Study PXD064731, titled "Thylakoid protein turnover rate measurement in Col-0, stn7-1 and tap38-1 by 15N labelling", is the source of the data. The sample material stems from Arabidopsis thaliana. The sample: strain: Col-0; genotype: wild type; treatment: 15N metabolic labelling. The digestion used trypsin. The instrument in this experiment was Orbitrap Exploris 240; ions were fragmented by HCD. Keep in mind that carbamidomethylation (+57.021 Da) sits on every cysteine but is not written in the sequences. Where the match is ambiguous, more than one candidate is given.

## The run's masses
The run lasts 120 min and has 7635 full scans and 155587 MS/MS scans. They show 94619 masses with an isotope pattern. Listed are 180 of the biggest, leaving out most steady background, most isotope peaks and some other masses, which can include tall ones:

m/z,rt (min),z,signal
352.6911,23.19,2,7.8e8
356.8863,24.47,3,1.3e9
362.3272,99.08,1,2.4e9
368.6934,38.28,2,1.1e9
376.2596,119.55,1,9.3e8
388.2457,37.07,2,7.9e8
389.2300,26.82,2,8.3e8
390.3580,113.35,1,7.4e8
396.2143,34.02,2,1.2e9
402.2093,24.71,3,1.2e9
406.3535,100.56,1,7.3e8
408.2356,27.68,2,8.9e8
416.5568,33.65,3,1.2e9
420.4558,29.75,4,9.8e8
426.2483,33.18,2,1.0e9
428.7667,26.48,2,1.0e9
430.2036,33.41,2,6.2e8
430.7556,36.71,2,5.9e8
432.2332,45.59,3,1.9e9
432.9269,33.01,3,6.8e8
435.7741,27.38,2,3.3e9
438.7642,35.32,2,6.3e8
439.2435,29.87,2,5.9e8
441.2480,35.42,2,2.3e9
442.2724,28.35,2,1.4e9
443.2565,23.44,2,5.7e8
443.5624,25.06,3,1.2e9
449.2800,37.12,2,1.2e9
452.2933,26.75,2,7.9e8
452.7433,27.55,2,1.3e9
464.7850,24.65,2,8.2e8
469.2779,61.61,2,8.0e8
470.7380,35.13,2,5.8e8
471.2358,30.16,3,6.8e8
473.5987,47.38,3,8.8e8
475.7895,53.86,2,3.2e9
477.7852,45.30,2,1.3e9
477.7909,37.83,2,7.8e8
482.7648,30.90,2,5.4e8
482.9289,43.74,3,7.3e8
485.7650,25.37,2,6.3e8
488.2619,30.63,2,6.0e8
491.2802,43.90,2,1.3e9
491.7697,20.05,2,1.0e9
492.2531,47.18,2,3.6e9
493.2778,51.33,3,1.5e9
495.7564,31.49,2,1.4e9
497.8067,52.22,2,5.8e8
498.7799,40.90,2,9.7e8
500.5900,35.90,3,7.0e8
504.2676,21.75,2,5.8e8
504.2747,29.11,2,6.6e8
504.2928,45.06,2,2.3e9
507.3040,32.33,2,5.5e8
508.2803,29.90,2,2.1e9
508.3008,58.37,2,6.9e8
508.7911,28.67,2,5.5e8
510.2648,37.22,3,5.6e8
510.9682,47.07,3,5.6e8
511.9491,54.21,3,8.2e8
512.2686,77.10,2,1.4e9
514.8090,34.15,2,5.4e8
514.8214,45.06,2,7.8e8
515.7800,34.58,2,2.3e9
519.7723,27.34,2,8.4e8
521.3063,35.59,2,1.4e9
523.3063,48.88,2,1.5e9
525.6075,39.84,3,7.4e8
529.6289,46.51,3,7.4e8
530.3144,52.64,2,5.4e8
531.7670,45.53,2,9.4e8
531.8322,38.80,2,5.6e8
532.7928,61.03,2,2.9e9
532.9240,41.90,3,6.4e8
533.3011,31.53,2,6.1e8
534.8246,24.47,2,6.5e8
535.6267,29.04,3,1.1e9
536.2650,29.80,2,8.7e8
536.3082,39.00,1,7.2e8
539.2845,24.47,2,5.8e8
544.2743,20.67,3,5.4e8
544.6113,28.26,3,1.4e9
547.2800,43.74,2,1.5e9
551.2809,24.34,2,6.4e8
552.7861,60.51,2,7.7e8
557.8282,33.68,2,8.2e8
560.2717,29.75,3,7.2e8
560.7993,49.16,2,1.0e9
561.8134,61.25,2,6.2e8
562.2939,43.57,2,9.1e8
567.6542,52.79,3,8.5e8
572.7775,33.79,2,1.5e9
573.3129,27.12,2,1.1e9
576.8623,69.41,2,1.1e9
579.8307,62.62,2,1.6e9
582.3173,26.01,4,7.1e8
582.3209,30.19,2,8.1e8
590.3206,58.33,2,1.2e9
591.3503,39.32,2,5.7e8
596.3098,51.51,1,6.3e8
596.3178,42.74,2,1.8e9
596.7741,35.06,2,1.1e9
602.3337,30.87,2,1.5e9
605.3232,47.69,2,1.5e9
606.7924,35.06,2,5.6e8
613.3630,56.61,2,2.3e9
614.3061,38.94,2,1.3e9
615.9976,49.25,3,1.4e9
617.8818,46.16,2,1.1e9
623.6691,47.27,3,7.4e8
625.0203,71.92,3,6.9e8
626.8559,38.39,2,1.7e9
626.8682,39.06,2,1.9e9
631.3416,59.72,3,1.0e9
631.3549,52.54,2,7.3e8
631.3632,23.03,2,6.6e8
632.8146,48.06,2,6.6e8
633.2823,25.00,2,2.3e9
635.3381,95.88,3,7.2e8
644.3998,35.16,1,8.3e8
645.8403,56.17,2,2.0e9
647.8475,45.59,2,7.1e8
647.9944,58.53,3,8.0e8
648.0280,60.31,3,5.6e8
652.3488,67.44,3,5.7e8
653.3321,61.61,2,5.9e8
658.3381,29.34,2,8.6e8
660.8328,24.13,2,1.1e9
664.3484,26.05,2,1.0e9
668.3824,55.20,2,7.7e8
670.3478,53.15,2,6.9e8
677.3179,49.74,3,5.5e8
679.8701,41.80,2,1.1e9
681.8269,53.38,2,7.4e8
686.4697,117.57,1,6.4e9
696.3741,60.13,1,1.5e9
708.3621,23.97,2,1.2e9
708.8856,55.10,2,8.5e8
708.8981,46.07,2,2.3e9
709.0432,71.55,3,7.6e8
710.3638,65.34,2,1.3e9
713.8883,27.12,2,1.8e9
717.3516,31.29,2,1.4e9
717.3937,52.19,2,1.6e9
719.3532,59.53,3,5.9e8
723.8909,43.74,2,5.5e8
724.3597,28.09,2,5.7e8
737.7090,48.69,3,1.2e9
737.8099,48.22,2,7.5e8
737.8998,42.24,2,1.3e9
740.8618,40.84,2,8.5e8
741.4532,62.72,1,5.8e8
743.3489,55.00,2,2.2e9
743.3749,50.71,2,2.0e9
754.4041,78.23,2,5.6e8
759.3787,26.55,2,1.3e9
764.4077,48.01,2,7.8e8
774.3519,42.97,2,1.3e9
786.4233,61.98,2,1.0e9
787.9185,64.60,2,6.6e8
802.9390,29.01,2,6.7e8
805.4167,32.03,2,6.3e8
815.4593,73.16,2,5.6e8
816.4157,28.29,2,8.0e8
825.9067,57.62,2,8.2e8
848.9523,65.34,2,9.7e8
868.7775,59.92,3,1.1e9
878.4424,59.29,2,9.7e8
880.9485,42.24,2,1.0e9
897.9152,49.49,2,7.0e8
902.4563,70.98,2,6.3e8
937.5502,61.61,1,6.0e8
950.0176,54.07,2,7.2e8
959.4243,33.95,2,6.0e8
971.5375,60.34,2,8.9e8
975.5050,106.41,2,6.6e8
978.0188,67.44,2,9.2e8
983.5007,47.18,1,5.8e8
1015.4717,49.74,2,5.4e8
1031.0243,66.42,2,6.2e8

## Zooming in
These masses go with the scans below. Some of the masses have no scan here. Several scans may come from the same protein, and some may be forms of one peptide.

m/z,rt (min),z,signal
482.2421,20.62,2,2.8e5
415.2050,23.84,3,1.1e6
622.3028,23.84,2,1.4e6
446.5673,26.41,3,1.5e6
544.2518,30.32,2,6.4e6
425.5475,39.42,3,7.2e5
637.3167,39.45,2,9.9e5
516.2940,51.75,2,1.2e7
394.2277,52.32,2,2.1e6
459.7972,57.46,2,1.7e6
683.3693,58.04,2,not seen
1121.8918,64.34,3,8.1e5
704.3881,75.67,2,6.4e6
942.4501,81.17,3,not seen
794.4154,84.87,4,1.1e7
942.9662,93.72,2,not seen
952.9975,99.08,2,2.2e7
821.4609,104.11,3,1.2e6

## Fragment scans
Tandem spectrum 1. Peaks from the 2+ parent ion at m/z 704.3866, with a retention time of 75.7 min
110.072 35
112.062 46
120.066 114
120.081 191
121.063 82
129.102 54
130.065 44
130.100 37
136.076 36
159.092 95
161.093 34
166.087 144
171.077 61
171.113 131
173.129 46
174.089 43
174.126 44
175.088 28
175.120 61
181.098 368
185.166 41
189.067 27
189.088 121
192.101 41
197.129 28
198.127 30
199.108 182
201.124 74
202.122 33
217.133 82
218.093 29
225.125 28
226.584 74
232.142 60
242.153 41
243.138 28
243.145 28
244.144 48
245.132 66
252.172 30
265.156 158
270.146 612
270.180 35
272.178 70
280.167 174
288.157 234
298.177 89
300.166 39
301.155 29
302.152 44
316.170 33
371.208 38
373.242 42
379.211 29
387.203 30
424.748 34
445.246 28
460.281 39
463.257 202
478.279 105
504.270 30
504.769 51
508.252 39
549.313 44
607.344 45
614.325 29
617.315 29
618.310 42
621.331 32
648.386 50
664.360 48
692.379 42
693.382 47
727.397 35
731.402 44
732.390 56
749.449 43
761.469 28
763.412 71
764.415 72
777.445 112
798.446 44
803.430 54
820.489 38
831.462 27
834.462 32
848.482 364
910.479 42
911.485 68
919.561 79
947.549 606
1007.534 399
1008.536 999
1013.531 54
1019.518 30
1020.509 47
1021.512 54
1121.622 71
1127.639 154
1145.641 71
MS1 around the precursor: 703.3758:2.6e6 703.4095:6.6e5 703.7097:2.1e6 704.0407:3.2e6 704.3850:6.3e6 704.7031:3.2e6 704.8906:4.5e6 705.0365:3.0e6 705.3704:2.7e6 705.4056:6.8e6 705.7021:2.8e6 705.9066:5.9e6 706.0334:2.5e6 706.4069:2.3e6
Top hit: TSVIPFAAIFEGR
Posterior probability: 99%
Runners-up: none
Annotated peaks: 120.081 [imm F] | 161.093 [a2+] | 171.077 [b2-H2O+] | 175.120 [y1+] | 189.088 [b2+] | 232.142 [y2+] | 270.146 [b3-H2O+] | 288.157 [b3+] | 387.203 [PFAA internal] | 504.270 [y9++] | 508.252 [y4+] | 621.331 [y5+] | 692.379 [y6+] | 763.412 [y7+] | 910.479 [y8+] | 1007.534 [y9+]

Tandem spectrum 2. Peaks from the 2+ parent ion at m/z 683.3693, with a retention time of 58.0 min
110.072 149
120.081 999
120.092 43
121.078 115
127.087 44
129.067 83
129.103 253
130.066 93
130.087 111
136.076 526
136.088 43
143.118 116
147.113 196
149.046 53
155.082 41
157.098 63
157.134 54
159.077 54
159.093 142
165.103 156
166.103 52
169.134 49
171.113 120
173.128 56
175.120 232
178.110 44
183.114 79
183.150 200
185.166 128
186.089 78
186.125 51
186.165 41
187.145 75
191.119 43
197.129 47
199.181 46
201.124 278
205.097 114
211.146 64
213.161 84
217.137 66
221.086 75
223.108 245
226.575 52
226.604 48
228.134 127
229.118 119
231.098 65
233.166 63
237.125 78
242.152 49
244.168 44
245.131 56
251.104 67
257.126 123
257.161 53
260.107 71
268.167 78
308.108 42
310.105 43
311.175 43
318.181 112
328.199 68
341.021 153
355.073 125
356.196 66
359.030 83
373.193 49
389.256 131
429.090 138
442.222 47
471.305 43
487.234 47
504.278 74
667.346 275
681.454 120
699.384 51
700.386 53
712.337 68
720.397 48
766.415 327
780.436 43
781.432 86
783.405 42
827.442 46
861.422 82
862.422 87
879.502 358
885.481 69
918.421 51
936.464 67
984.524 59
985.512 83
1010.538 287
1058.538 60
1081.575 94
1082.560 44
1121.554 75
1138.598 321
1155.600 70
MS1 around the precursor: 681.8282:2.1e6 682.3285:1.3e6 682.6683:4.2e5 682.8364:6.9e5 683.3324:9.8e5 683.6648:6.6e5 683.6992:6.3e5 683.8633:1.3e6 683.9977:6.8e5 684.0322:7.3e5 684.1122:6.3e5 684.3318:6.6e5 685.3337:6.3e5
Top hit: GAVGAMLVYDITR
Posterior probability: 99%
Runners-up: none
Annotated peaks: 129.067 [b2+] | 136.076 [imm Y] | 175.120 [y1+] | 228.134 [b3+] | 260.107 [GAM internal] | 328.199 [a5+] | 356.196 [b5+] | 373.193 [GAML internal] | 389.256 [y3+] | 487.234 [b6+] | 504.278 [y4+] | 667.346 [y5+] | 699.384 [b8+] | 766.415 [y6+] | 879.502 [y7+] | 1010.538 [y8+] | 1081.575 [y9+] | 1121.554 [y10-NH3+] | 1138.598 [y10+]

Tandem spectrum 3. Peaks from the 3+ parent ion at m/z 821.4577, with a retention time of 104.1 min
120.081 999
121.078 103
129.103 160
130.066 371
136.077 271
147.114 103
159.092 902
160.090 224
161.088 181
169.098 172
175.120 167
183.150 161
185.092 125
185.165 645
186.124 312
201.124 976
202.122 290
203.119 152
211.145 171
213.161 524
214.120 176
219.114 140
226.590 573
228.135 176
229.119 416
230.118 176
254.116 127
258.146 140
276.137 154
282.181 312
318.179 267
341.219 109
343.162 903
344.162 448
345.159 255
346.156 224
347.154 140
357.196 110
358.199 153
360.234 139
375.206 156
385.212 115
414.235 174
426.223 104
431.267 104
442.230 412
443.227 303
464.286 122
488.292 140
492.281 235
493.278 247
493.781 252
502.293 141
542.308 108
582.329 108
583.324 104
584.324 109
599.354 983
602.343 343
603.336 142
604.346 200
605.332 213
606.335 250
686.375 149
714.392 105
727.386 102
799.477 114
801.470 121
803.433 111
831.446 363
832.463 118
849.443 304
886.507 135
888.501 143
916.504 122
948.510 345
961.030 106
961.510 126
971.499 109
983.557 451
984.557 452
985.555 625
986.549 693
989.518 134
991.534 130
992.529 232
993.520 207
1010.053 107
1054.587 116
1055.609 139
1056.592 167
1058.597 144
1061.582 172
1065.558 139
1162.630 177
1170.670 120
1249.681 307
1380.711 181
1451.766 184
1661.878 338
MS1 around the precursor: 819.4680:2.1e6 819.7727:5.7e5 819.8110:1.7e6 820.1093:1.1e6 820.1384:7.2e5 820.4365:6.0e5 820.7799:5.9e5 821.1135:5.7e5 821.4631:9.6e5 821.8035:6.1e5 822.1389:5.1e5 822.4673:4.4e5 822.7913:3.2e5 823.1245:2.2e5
Top hit: VLFAGISLPLAMSTIVYFINHR
Posterior probability: 99%
Runners-up: none
Annotated peaks: 120.081 [imm F] | 136.077 [imm Y] | 175.120 [y1+] | 185.165 [a2+] | 213.161 [b2+] | 258.146 [GIS internal] | 276.137 [FAG internal] | 282.181 [PLA internal] | 360.234 [b3+] | 375.206 [FIN internal] | 426.223 [y3+] | 431.267 [b4+] | 488.292 [b5+] | 686.375 [y5+] | 831.446 [y14++] | 849.443 [y6+] | 948.510 [y7+] | 1061.582 [y8+] | 1162.630 [y9+] | 1249.681 [y10+] | 1380.711 [y11+] | 1451.766 [y12+] | 1661.878 [y14+]

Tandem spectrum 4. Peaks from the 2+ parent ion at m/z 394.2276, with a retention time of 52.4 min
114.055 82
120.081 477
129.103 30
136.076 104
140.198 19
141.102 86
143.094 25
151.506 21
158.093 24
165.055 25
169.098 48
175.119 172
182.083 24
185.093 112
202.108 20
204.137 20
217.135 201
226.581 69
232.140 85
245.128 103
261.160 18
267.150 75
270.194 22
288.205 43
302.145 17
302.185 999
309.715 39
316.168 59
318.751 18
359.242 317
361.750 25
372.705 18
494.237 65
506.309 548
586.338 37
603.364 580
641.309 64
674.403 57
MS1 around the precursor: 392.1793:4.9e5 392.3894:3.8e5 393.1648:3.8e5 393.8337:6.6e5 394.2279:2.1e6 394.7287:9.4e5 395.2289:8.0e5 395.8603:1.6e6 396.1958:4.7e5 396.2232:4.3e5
Top hit: (ac)-AAPFALR
Posterior probability: 99%
Runners-up: none
Annotated peaks: 114.055 [b1+] | 120.081 [imm F] | 141.102 [AP-CO internal] | 158.093 [y1-NH3+] | 169.098 [AP internal] | 175.119 [y1+] | 185.093 [b2+] | 217.135 [PF-CO internal] | 245.128 [PF internal] | 270.194 [y2-H2O+] | 288.205 [y2+] | 302.185 [y5++] | 316.168 [APF internal] | 359.242 [y3+] | 506.309 [y4+] | 586.338 [y5-NH3+] | 603.364 [y5+] | 674.403 [y6+]

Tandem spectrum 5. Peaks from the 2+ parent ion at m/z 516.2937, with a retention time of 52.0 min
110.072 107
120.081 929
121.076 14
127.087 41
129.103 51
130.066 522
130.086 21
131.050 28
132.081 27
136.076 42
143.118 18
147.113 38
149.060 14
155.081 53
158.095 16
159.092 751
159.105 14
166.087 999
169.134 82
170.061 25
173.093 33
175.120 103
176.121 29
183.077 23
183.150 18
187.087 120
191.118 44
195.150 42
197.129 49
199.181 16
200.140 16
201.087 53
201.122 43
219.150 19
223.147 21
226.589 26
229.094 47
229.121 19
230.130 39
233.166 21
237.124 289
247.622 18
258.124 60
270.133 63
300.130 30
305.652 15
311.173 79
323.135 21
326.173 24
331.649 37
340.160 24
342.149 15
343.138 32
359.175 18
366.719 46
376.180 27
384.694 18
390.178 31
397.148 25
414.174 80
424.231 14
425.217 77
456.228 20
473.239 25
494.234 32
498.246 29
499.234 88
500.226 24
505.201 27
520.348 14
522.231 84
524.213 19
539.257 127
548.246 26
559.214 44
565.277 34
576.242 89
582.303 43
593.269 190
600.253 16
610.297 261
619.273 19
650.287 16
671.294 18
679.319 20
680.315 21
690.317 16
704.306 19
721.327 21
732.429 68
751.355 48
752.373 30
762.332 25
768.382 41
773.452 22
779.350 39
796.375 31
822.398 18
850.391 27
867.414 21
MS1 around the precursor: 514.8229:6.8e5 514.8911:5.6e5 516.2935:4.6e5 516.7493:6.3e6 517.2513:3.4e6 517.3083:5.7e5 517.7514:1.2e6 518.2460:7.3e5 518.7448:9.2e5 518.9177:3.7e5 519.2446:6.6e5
Top hit: EAVPDIFLK
Posterior probability: 95%
Runners-up: none
Annotated peaks: 120.081 [imm F] | 129.103 [y1-H2O+] | 130.086 [y1-NH3+] | 147.113 [y1+] | 173.093 [a2+] | 183.077 [b2-H2O+] | 201.087 [b2+] | 366.719 [y6++] | 520.348 [y4+] | 732.429 [y6+]

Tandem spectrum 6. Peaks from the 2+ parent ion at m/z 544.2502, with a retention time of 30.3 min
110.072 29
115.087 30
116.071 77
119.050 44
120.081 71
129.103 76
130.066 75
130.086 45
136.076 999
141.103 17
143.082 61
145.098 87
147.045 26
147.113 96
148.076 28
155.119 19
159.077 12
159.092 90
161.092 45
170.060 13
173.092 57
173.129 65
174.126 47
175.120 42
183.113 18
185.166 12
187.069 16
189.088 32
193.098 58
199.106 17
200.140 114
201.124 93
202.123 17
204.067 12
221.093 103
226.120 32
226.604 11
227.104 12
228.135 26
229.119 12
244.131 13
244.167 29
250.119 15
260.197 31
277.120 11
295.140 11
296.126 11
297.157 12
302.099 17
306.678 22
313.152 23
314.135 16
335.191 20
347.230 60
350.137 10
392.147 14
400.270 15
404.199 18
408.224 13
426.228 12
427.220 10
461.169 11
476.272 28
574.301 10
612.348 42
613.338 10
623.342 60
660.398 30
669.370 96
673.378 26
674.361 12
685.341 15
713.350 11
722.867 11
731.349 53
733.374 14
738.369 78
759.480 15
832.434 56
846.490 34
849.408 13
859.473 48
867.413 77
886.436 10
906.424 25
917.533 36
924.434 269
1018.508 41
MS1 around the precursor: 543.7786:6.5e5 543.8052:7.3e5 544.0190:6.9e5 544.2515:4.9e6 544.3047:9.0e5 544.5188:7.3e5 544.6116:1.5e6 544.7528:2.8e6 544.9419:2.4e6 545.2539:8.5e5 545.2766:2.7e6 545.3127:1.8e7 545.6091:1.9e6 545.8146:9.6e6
Top hit: YGEDFESIK
Posterior probability: 99%
Runners-up: none
Annotated peaks: 120.081 [imm F] | 129.103 [y1-H2O+] | 130.086 [y1-NH3+] | 136.076 [imm Y] | 147.113 [y1+] | 173.129 [SI-CO internal] | 183.113 [SI-H2O internal] | 193.098 [a2+] | 201.124 [SI internal] | 221.093 [b2+] | 260.197 [y2+] | 277.120 [FE internal] | 302.099 [GED internal] | 347.230 [y3+] | 350.137 [b3+] | 392.147 [EDF internal] | 476.272 [y4+] | 623.342 [y5+] | 738.369 [y6+] | 849.408 [y7-H2O+] | 867.413 [y7+] | 906.424 [y8-H2O+] | 924.434 [y8+]

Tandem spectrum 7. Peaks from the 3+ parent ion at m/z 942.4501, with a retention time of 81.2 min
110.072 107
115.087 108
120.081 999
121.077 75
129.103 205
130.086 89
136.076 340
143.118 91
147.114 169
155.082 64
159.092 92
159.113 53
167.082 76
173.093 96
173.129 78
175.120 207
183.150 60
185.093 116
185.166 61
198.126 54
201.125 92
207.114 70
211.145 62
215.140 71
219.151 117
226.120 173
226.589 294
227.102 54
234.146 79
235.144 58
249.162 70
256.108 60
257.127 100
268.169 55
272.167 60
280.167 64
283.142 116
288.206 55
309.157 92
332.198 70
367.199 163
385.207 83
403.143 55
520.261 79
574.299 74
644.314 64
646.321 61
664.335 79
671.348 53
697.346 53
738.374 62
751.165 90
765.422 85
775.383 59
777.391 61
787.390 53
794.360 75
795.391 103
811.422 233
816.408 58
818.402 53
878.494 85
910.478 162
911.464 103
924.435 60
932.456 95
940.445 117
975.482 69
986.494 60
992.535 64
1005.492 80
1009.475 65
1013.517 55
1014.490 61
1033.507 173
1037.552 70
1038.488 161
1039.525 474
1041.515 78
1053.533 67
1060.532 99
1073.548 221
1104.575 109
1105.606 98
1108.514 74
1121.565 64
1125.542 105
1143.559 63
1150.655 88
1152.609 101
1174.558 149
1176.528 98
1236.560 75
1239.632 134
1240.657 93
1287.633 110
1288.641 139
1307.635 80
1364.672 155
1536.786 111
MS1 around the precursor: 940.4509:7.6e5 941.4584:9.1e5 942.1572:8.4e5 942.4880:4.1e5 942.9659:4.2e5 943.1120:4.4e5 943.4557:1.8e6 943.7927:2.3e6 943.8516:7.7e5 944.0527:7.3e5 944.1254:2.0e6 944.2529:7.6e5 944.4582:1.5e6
Top hit: FSQM(ox)FHLMPTPQGSFYVFNDIFR
Posterior probability: 45%
Runners-up: FSQMFHLM(ox)PTPQGSFYVFNDIFR (45%)
Positional isomers that this scan does not fully resolve.
Annotated peaks, taking the likeliest candidate: 110.072 [imm H] | 120.081 [imm F] | 136.076 [imm Y] | 175.120 [y1+] | 207.114 [a2+] | 283.142 [PQG internal] | 646.321 [y5-H2O+] | 664.335 [y5+] | 794.360 [b14-H2O++] | 795.391 [y13++] | 811.422 [y6+] | 910.478 [y7+] | 1073.548 [y8+] | 1236.560 [b10+] | 1307.635 [y10+] | 1364.672 [y11+]

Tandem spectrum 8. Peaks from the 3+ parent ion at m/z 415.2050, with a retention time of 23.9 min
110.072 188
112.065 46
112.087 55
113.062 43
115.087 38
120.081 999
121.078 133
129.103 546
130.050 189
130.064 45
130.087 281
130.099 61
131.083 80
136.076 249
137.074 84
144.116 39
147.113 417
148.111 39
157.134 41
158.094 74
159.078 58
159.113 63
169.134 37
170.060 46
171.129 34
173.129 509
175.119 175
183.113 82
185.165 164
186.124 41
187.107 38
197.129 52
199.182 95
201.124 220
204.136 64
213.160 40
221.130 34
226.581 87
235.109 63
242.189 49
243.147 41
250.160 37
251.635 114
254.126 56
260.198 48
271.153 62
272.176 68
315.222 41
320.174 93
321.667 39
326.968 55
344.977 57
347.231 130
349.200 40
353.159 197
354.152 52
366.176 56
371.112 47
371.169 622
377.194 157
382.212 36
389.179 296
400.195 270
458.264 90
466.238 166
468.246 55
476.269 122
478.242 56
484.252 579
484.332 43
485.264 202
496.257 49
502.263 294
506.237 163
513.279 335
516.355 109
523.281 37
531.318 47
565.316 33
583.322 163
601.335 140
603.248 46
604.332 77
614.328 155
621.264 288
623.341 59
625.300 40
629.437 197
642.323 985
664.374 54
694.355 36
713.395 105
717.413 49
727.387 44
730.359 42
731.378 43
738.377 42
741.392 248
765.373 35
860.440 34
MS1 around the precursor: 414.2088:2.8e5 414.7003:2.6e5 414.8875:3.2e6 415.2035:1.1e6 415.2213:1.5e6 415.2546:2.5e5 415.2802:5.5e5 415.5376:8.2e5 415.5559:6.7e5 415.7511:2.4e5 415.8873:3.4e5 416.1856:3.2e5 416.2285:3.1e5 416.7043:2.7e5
Relative to scan 6, this peptide measures about 156.11 Da heavier. Shared peaks include scan 6's y1+, y2+, y3+, y4+ and y5+. Moved by the same mass: scan 6's b2+ to 377.194 (b3+ here), b3+ to 506.237 (b4+ here).
Top hit: RYGEDFESIK
Posterior probability: 99%
Runners-up: none
Annotated peaks: 112.087 [imm R-NH3] | 120.081 [imm F] | 129.103 [y1-H2O+] | 130.087 [y1-NH3+] | 136.076 [imm Y] | 147.113 [y1+] | 242.189 [y2-H2O+] | 260.198 [y2+] | 320.174 [b2+] | 347.231 [y3+] | 349.200 [a3+] | 377.194 [b3+] | 458.264 [y4-H2O+] | 476.269 [y4+] | 478.242 [a4+] | 506.237 [b4+] | 603.248 [b5-H2O+] | 621.264 [b5+] | 623.341 [y5+]

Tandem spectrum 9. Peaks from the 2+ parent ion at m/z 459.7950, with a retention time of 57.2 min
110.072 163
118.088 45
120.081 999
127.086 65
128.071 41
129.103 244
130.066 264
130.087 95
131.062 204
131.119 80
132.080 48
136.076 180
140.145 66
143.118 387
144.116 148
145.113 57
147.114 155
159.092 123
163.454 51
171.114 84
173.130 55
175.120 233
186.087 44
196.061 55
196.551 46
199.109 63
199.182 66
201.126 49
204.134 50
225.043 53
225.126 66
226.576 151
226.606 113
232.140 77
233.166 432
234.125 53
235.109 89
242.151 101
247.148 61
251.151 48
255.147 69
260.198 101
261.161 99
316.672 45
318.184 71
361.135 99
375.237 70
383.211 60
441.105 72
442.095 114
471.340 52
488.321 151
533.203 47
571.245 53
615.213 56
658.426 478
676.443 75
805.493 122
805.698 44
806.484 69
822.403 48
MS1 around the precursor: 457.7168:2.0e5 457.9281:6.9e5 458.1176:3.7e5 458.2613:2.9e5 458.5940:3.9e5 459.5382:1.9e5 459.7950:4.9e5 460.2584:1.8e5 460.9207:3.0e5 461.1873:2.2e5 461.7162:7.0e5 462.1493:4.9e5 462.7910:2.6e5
Top hit: LFGIISIR
Posterior probability: 85%
Runners-up: none
Annotated peaks: 120.081 [imm F] | 175.120 [y1+] | 233.166 [a2+] | 261.161 [b2+] | 318.184 [b3+] | 375.237 [y3+] | 488.321 [y4+] | 658.426 [y6+] | 805.493 [y7+]

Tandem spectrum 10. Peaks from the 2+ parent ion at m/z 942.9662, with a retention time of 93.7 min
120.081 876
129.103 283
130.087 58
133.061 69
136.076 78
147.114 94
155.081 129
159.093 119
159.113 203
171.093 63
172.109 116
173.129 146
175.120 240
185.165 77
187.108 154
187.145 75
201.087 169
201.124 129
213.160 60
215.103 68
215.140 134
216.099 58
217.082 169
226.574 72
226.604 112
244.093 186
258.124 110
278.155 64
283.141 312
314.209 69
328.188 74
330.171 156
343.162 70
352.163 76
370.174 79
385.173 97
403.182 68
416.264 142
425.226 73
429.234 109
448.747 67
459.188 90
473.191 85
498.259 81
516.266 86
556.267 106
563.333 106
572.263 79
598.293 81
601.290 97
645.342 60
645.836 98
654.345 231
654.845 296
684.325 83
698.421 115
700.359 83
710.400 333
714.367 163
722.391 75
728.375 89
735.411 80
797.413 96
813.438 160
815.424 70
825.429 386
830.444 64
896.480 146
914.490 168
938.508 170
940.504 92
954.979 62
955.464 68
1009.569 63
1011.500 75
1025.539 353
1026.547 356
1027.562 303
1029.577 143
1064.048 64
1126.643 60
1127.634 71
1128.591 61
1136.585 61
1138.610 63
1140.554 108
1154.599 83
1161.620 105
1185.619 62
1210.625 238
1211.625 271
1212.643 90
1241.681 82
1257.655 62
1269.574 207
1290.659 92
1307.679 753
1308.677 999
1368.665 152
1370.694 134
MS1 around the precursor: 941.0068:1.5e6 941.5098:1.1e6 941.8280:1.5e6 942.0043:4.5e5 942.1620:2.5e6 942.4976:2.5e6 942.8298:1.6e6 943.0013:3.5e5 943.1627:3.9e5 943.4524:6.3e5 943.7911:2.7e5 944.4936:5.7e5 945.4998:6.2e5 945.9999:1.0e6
Top hit: SVSELVEEDVLQMFMK picked at isotope +1
Posterior probability: 99%
Runners-up: none
Annotated peaks: 120.081 [imm F] | 129.103 [y1-H2O+] | 130.087 [y1-NH3+] | 147.114 [y1+] | 159.113 [a2+] | 187.108 [b2+] | 278.155 [y2+] | 385.173 [b4-H2O+] | 403.182 [b4+] | 425.226 [y3+] | 498.259 [b5-H2O+] | 516.266 [b5+] | 556.267 [y4+] | 684.325 [y5+] | 797.413 [y6+] | 896.480 [y7+] | 1011.500 [y8+] | 1140.554 [y9+] | 1269.574 [y10+] | 1368.665 [y11+]

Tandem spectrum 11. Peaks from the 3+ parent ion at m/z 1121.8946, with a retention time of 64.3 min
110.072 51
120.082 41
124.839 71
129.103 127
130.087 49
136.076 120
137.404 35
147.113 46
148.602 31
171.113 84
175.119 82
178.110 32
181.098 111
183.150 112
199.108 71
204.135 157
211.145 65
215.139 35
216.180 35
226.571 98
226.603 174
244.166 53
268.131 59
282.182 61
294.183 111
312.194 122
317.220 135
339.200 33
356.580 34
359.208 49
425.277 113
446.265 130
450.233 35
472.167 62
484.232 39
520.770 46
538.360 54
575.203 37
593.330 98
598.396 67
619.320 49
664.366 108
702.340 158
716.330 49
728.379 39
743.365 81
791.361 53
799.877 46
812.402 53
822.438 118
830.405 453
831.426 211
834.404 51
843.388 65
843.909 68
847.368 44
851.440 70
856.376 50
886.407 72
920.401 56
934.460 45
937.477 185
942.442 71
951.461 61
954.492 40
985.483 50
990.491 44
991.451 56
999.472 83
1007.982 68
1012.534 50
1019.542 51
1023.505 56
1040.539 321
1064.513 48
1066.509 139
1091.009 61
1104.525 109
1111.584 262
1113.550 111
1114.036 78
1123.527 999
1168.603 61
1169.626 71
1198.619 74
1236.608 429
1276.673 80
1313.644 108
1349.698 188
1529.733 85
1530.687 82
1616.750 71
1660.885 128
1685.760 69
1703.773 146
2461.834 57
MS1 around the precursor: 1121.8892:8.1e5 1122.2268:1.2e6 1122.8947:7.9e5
Top hit: STLREDQPIASDSESSPTLLIGEDSAAFELGK
Posterior probability: 99%
Runners-up: none
Annotated peaks: 120.082 [imm F] | 129.103 [y1-H2O+] | 130.087 [y1-NH3+] | 147.113 [y1+] | 171.113 [IG internal] | 181.098 [PT-H2O internal] | 183.150 [PI-CO internal] | 199.108 [PT internal] | 204.135 [y2+] | 211.145 [PI internal] | 215.139 [TL internal] | 282.182 [PIA internal] | 294.183 [PTL-H2O internal] | 312.194 [PTL internal] | 317.220 [y3+] | 425.277 [PTLL internal] | 446.265 [y4+] | 520.770 [b9++] | 538.360 [PTLLI internal] | 593.330 [y5+] | 664.366 [y6+] | 702.340 [b6+] | 799.877 [b15-H2O++] | 812.402 [b7-H2O+] | 822.438 [y8+] | 830.405 [b7+] | 843.388 [b16-H2O++] | 937.477 [y9+] | 942.442 [b18-H2O++] | 999.472 [b19-NH3++] | 1007.982 [b19++] | 1023.505 [b9-NH3+] | 1040.539 [b9+] | 1064.513 [b20++] | 1066.509 [y10+] | 1111.584 [b10+] | 1123.527 [y11+] | 1198.619 [b11+] | 1236.608 [y12+] | 1313.644 [b12+] | 1349.698 [y13+] | 1529.733 [b14+] | 1616.750 [b15+] | 1660.885 [y16+] | 1685.760 [b16-H2O+] | 1703.773 [b16+]

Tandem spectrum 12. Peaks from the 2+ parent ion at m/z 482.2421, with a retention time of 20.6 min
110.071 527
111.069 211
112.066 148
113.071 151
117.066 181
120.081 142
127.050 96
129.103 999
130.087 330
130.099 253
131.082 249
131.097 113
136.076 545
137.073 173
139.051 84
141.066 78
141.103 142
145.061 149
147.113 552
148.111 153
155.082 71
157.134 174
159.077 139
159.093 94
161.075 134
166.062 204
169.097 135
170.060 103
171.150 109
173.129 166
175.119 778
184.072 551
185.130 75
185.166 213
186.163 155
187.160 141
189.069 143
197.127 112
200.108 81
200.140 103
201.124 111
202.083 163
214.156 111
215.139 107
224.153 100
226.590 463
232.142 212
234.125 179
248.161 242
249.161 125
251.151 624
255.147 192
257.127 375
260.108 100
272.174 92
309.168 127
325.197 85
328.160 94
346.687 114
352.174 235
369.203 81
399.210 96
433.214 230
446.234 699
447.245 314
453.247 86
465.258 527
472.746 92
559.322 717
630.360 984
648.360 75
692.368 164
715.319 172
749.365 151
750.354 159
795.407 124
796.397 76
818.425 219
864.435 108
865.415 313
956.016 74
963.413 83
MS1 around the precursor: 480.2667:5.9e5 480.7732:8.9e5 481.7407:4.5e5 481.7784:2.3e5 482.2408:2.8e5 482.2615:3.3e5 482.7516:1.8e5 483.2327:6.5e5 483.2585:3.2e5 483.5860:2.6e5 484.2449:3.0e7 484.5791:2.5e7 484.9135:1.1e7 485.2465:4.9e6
Top hit: GSGMALSSPR picked at isotope +1
Posterior probability: 99%
Runners-up: none
Annotated peaks: 117.066 [a2+] | 127.050 [b2-H2O+] | 145.061 [b2+] | 175.119 [y1+] | 184.072 [b3-H2O+] | 202.083 [b3+] | 255.147 [y2-NH3+] | 260.108 [GMA internal] | 272.174 [y2+] | 446.234 [y4+] | 559.322 [y5+] | 630.360 [y6+] | 818.425 [y8+]

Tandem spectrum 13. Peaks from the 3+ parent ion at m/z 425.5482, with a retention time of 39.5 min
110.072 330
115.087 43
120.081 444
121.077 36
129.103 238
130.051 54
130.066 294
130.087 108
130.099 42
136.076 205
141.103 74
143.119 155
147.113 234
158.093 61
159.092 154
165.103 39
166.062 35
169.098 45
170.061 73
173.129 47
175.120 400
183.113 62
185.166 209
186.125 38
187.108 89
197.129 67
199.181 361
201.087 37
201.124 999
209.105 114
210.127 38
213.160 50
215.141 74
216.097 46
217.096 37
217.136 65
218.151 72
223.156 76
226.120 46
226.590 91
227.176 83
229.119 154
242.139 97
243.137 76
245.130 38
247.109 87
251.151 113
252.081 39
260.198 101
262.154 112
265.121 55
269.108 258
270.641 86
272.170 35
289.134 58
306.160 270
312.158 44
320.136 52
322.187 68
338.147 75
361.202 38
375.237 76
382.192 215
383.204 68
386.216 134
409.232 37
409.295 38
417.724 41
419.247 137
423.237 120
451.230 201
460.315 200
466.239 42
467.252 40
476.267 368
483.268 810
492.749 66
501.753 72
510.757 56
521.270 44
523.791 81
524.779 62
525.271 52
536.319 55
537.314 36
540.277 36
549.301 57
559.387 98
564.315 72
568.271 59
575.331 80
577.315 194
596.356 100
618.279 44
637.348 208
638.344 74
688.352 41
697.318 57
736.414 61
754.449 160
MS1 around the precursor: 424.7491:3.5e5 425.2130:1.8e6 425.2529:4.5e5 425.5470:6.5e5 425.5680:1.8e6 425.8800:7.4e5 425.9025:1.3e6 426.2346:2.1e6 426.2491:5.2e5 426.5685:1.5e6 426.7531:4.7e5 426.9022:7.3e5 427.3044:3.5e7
Top hit: MHLWETGIMR picked at isotope +1
Posterior probability: 99%
Runners-up: none
Annotated peaks: 110.072 [imm H] | 158.093 [y1-NH3+] | 159.092 [imm W] | 175.120 [y1+] | 210.127 [y3++] | 269.108 [b2+] | 289.134 [y2-NH3+] | 306.160 [y2+] | 382.192 [b3+] | 419.247 [y3+] | 476.267 [y4+] | 540.277 [a4+] | 568.271 [b4+] | 577.315 [y5+] | 688.352 [y6-H2O+] | 697.318 [b5+]

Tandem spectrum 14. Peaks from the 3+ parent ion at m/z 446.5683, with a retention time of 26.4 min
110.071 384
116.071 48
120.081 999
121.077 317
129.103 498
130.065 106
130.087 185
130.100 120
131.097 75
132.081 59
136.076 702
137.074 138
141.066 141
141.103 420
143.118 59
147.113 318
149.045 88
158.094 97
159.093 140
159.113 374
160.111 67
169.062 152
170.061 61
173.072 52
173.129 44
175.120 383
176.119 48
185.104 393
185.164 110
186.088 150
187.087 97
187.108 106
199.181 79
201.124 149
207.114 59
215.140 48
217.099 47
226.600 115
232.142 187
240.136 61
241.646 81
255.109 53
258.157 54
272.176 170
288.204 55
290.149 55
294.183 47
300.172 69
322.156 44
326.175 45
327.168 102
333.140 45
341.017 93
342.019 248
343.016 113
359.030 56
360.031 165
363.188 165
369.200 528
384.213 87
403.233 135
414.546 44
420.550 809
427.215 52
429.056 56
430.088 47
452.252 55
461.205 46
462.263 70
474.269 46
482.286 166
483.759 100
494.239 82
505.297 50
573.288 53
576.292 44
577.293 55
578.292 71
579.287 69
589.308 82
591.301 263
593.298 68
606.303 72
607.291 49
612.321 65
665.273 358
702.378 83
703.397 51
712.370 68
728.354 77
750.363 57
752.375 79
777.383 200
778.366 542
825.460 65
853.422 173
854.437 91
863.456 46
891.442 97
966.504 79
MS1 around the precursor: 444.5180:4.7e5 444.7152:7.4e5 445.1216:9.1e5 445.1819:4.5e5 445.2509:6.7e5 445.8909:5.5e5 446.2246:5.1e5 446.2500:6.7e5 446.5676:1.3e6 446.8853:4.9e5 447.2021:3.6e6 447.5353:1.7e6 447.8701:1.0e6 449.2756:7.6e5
Top hit: ANSVITYHFSAK
Posterior probability: 99%
Runners-up: none
Annotated peaks: 110.071 [imm H] | 120.081 [imm F] | 129.103 [y1-H2O+] | 130.087 [y1-NH3+] | 136.076 [imm Y] | 147.113 [y1+] | 158.094 [a2+] | 169.062 [b2-NH3+] | 186.088 [b2+] | 201.124 [y2-NH3+] | 255.109 [b3-H2O+] | 427.215 [y7++] | 452.252 [y4+] | 483.759 [y8++] | 589.308 [y5+] | 752.375 [y6+] | 853.422 [y7+] | 966.504 [y8+]

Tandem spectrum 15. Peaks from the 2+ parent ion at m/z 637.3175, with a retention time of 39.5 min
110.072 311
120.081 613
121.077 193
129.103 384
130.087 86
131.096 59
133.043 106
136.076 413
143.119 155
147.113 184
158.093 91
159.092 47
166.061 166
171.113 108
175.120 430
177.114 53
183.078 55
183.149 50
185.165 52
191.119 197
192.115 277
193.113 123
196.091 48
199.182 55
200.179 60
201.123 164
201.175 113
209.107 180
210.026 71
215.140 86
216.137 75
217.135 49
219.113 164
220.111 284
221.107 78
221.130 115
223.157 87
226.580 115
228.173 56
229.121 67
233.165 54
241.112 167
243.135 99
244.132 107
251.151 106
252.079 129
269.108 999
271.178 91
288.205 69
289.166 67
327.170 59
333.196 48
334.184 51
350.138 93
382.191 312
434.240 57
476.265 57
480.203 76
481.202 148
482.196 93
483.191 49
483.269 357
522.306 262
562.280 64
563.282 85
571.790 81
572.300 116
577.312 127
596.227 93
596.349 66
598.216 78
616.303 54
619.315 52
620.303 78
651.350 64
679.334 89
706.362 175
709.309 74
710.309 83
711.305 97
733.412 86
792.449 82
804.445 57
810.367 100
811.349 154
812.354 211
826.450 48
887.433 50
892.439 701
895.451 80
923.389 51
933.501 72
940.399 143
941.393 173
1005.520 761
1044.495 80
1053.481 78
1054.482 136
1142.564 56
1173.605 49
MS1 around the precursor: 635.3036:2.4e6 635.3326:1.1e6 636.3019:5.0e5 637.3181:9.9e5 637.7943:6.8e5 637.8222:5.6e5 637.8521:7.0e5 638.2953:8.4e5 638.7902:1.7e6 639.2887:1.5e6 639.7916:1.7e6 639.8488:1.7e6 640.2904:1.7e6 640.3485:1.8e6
Top hit: MHLWETGIMR
Posterior probability: 98%
Runners-up: none
Annotated peaks: 110.072 [imm H] | 158.093 [y1-NH3+] | 159.092 [imm W] | 175.120 [y1+] | 241.112 [a2+] | 269.108 [b2+] | 382.191 [b3+] | 476.265 [y4+] | 563.282 [y9-NH3++] | 571.790 [y9++] | 577.312 [y5+] | 706.362 [y6+] | 892.439 [y7+] | 1005.520 [y8+] | 1142.564 [y9+]
Likely also present: DLLEAHIPPGGR/2 at m/z 637.85, with 483.269 [y5+] | 596.349 [y6+] | 733.412 [y7+] | 804.445 [y8+]

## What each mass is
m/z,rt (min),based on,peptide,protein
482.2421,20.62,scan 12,GSGMALSSPR picked at isotope +1,MWD9.13
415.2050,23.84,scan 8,RYGEDFESIK,Z-ISO
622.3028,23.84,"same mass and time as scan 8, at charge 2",RYGEDFESIK,Z-ISO
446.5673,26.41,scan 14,ANSVITYHFSAK,CHI3
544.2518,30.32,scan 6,YGEDFESIK,Z-ISO
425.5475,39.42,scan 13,MHLWETGIMR picked at isotope +1,Z-ISO
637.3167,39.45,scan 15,MHLWETGIMR,Z-ISO
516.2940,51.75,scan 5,EAVPDIFLK,MWD9.13
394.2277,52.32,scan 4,(ac)-AAPFALR,At3g12260
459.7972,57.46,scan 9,LFGIISIR,hypothetical protein (A0A7G2E850)
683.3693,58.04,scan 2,GAVGAMLVYDITR,RABA4A
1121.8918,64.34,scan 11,STLREDQPIASDSESSPTLLIGEDSAAFELGK,Z-ISO
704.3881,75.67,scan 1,TSVIPFAAIFEGR,Z-ISO
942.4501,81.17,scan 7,FSQM(ox)FHLMPTPQGSFYVFNDIFR (site uncertain),NTF2B
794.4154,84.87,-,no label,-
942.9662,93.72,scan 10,SVSELVEEDVLQMFMK picked at isotope +1,MWD9.13
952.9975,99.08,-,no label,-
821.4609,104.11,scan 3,VLFAGISLPLAMSTIVYFINHR,Z-ISO

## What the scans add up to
- Scans 1, 3, 6, 8, 11, 13 and 15: 6 peptides of 15-cis-zeta-carotene isomerase, chloroplastic (Z-ISO, Q9SAC0). These scans cover residues 59-90, 172-193, 241-250, 301-310 and 313-325 of its 367 residues.
- Scans 5, 10 and 12: 3 peptides of NF-kappa-B inhibitor-like protein (MWD9.13, F4K9U7). These scans cover residues 50-65, 223-231 and 254-263 of its 340 residues.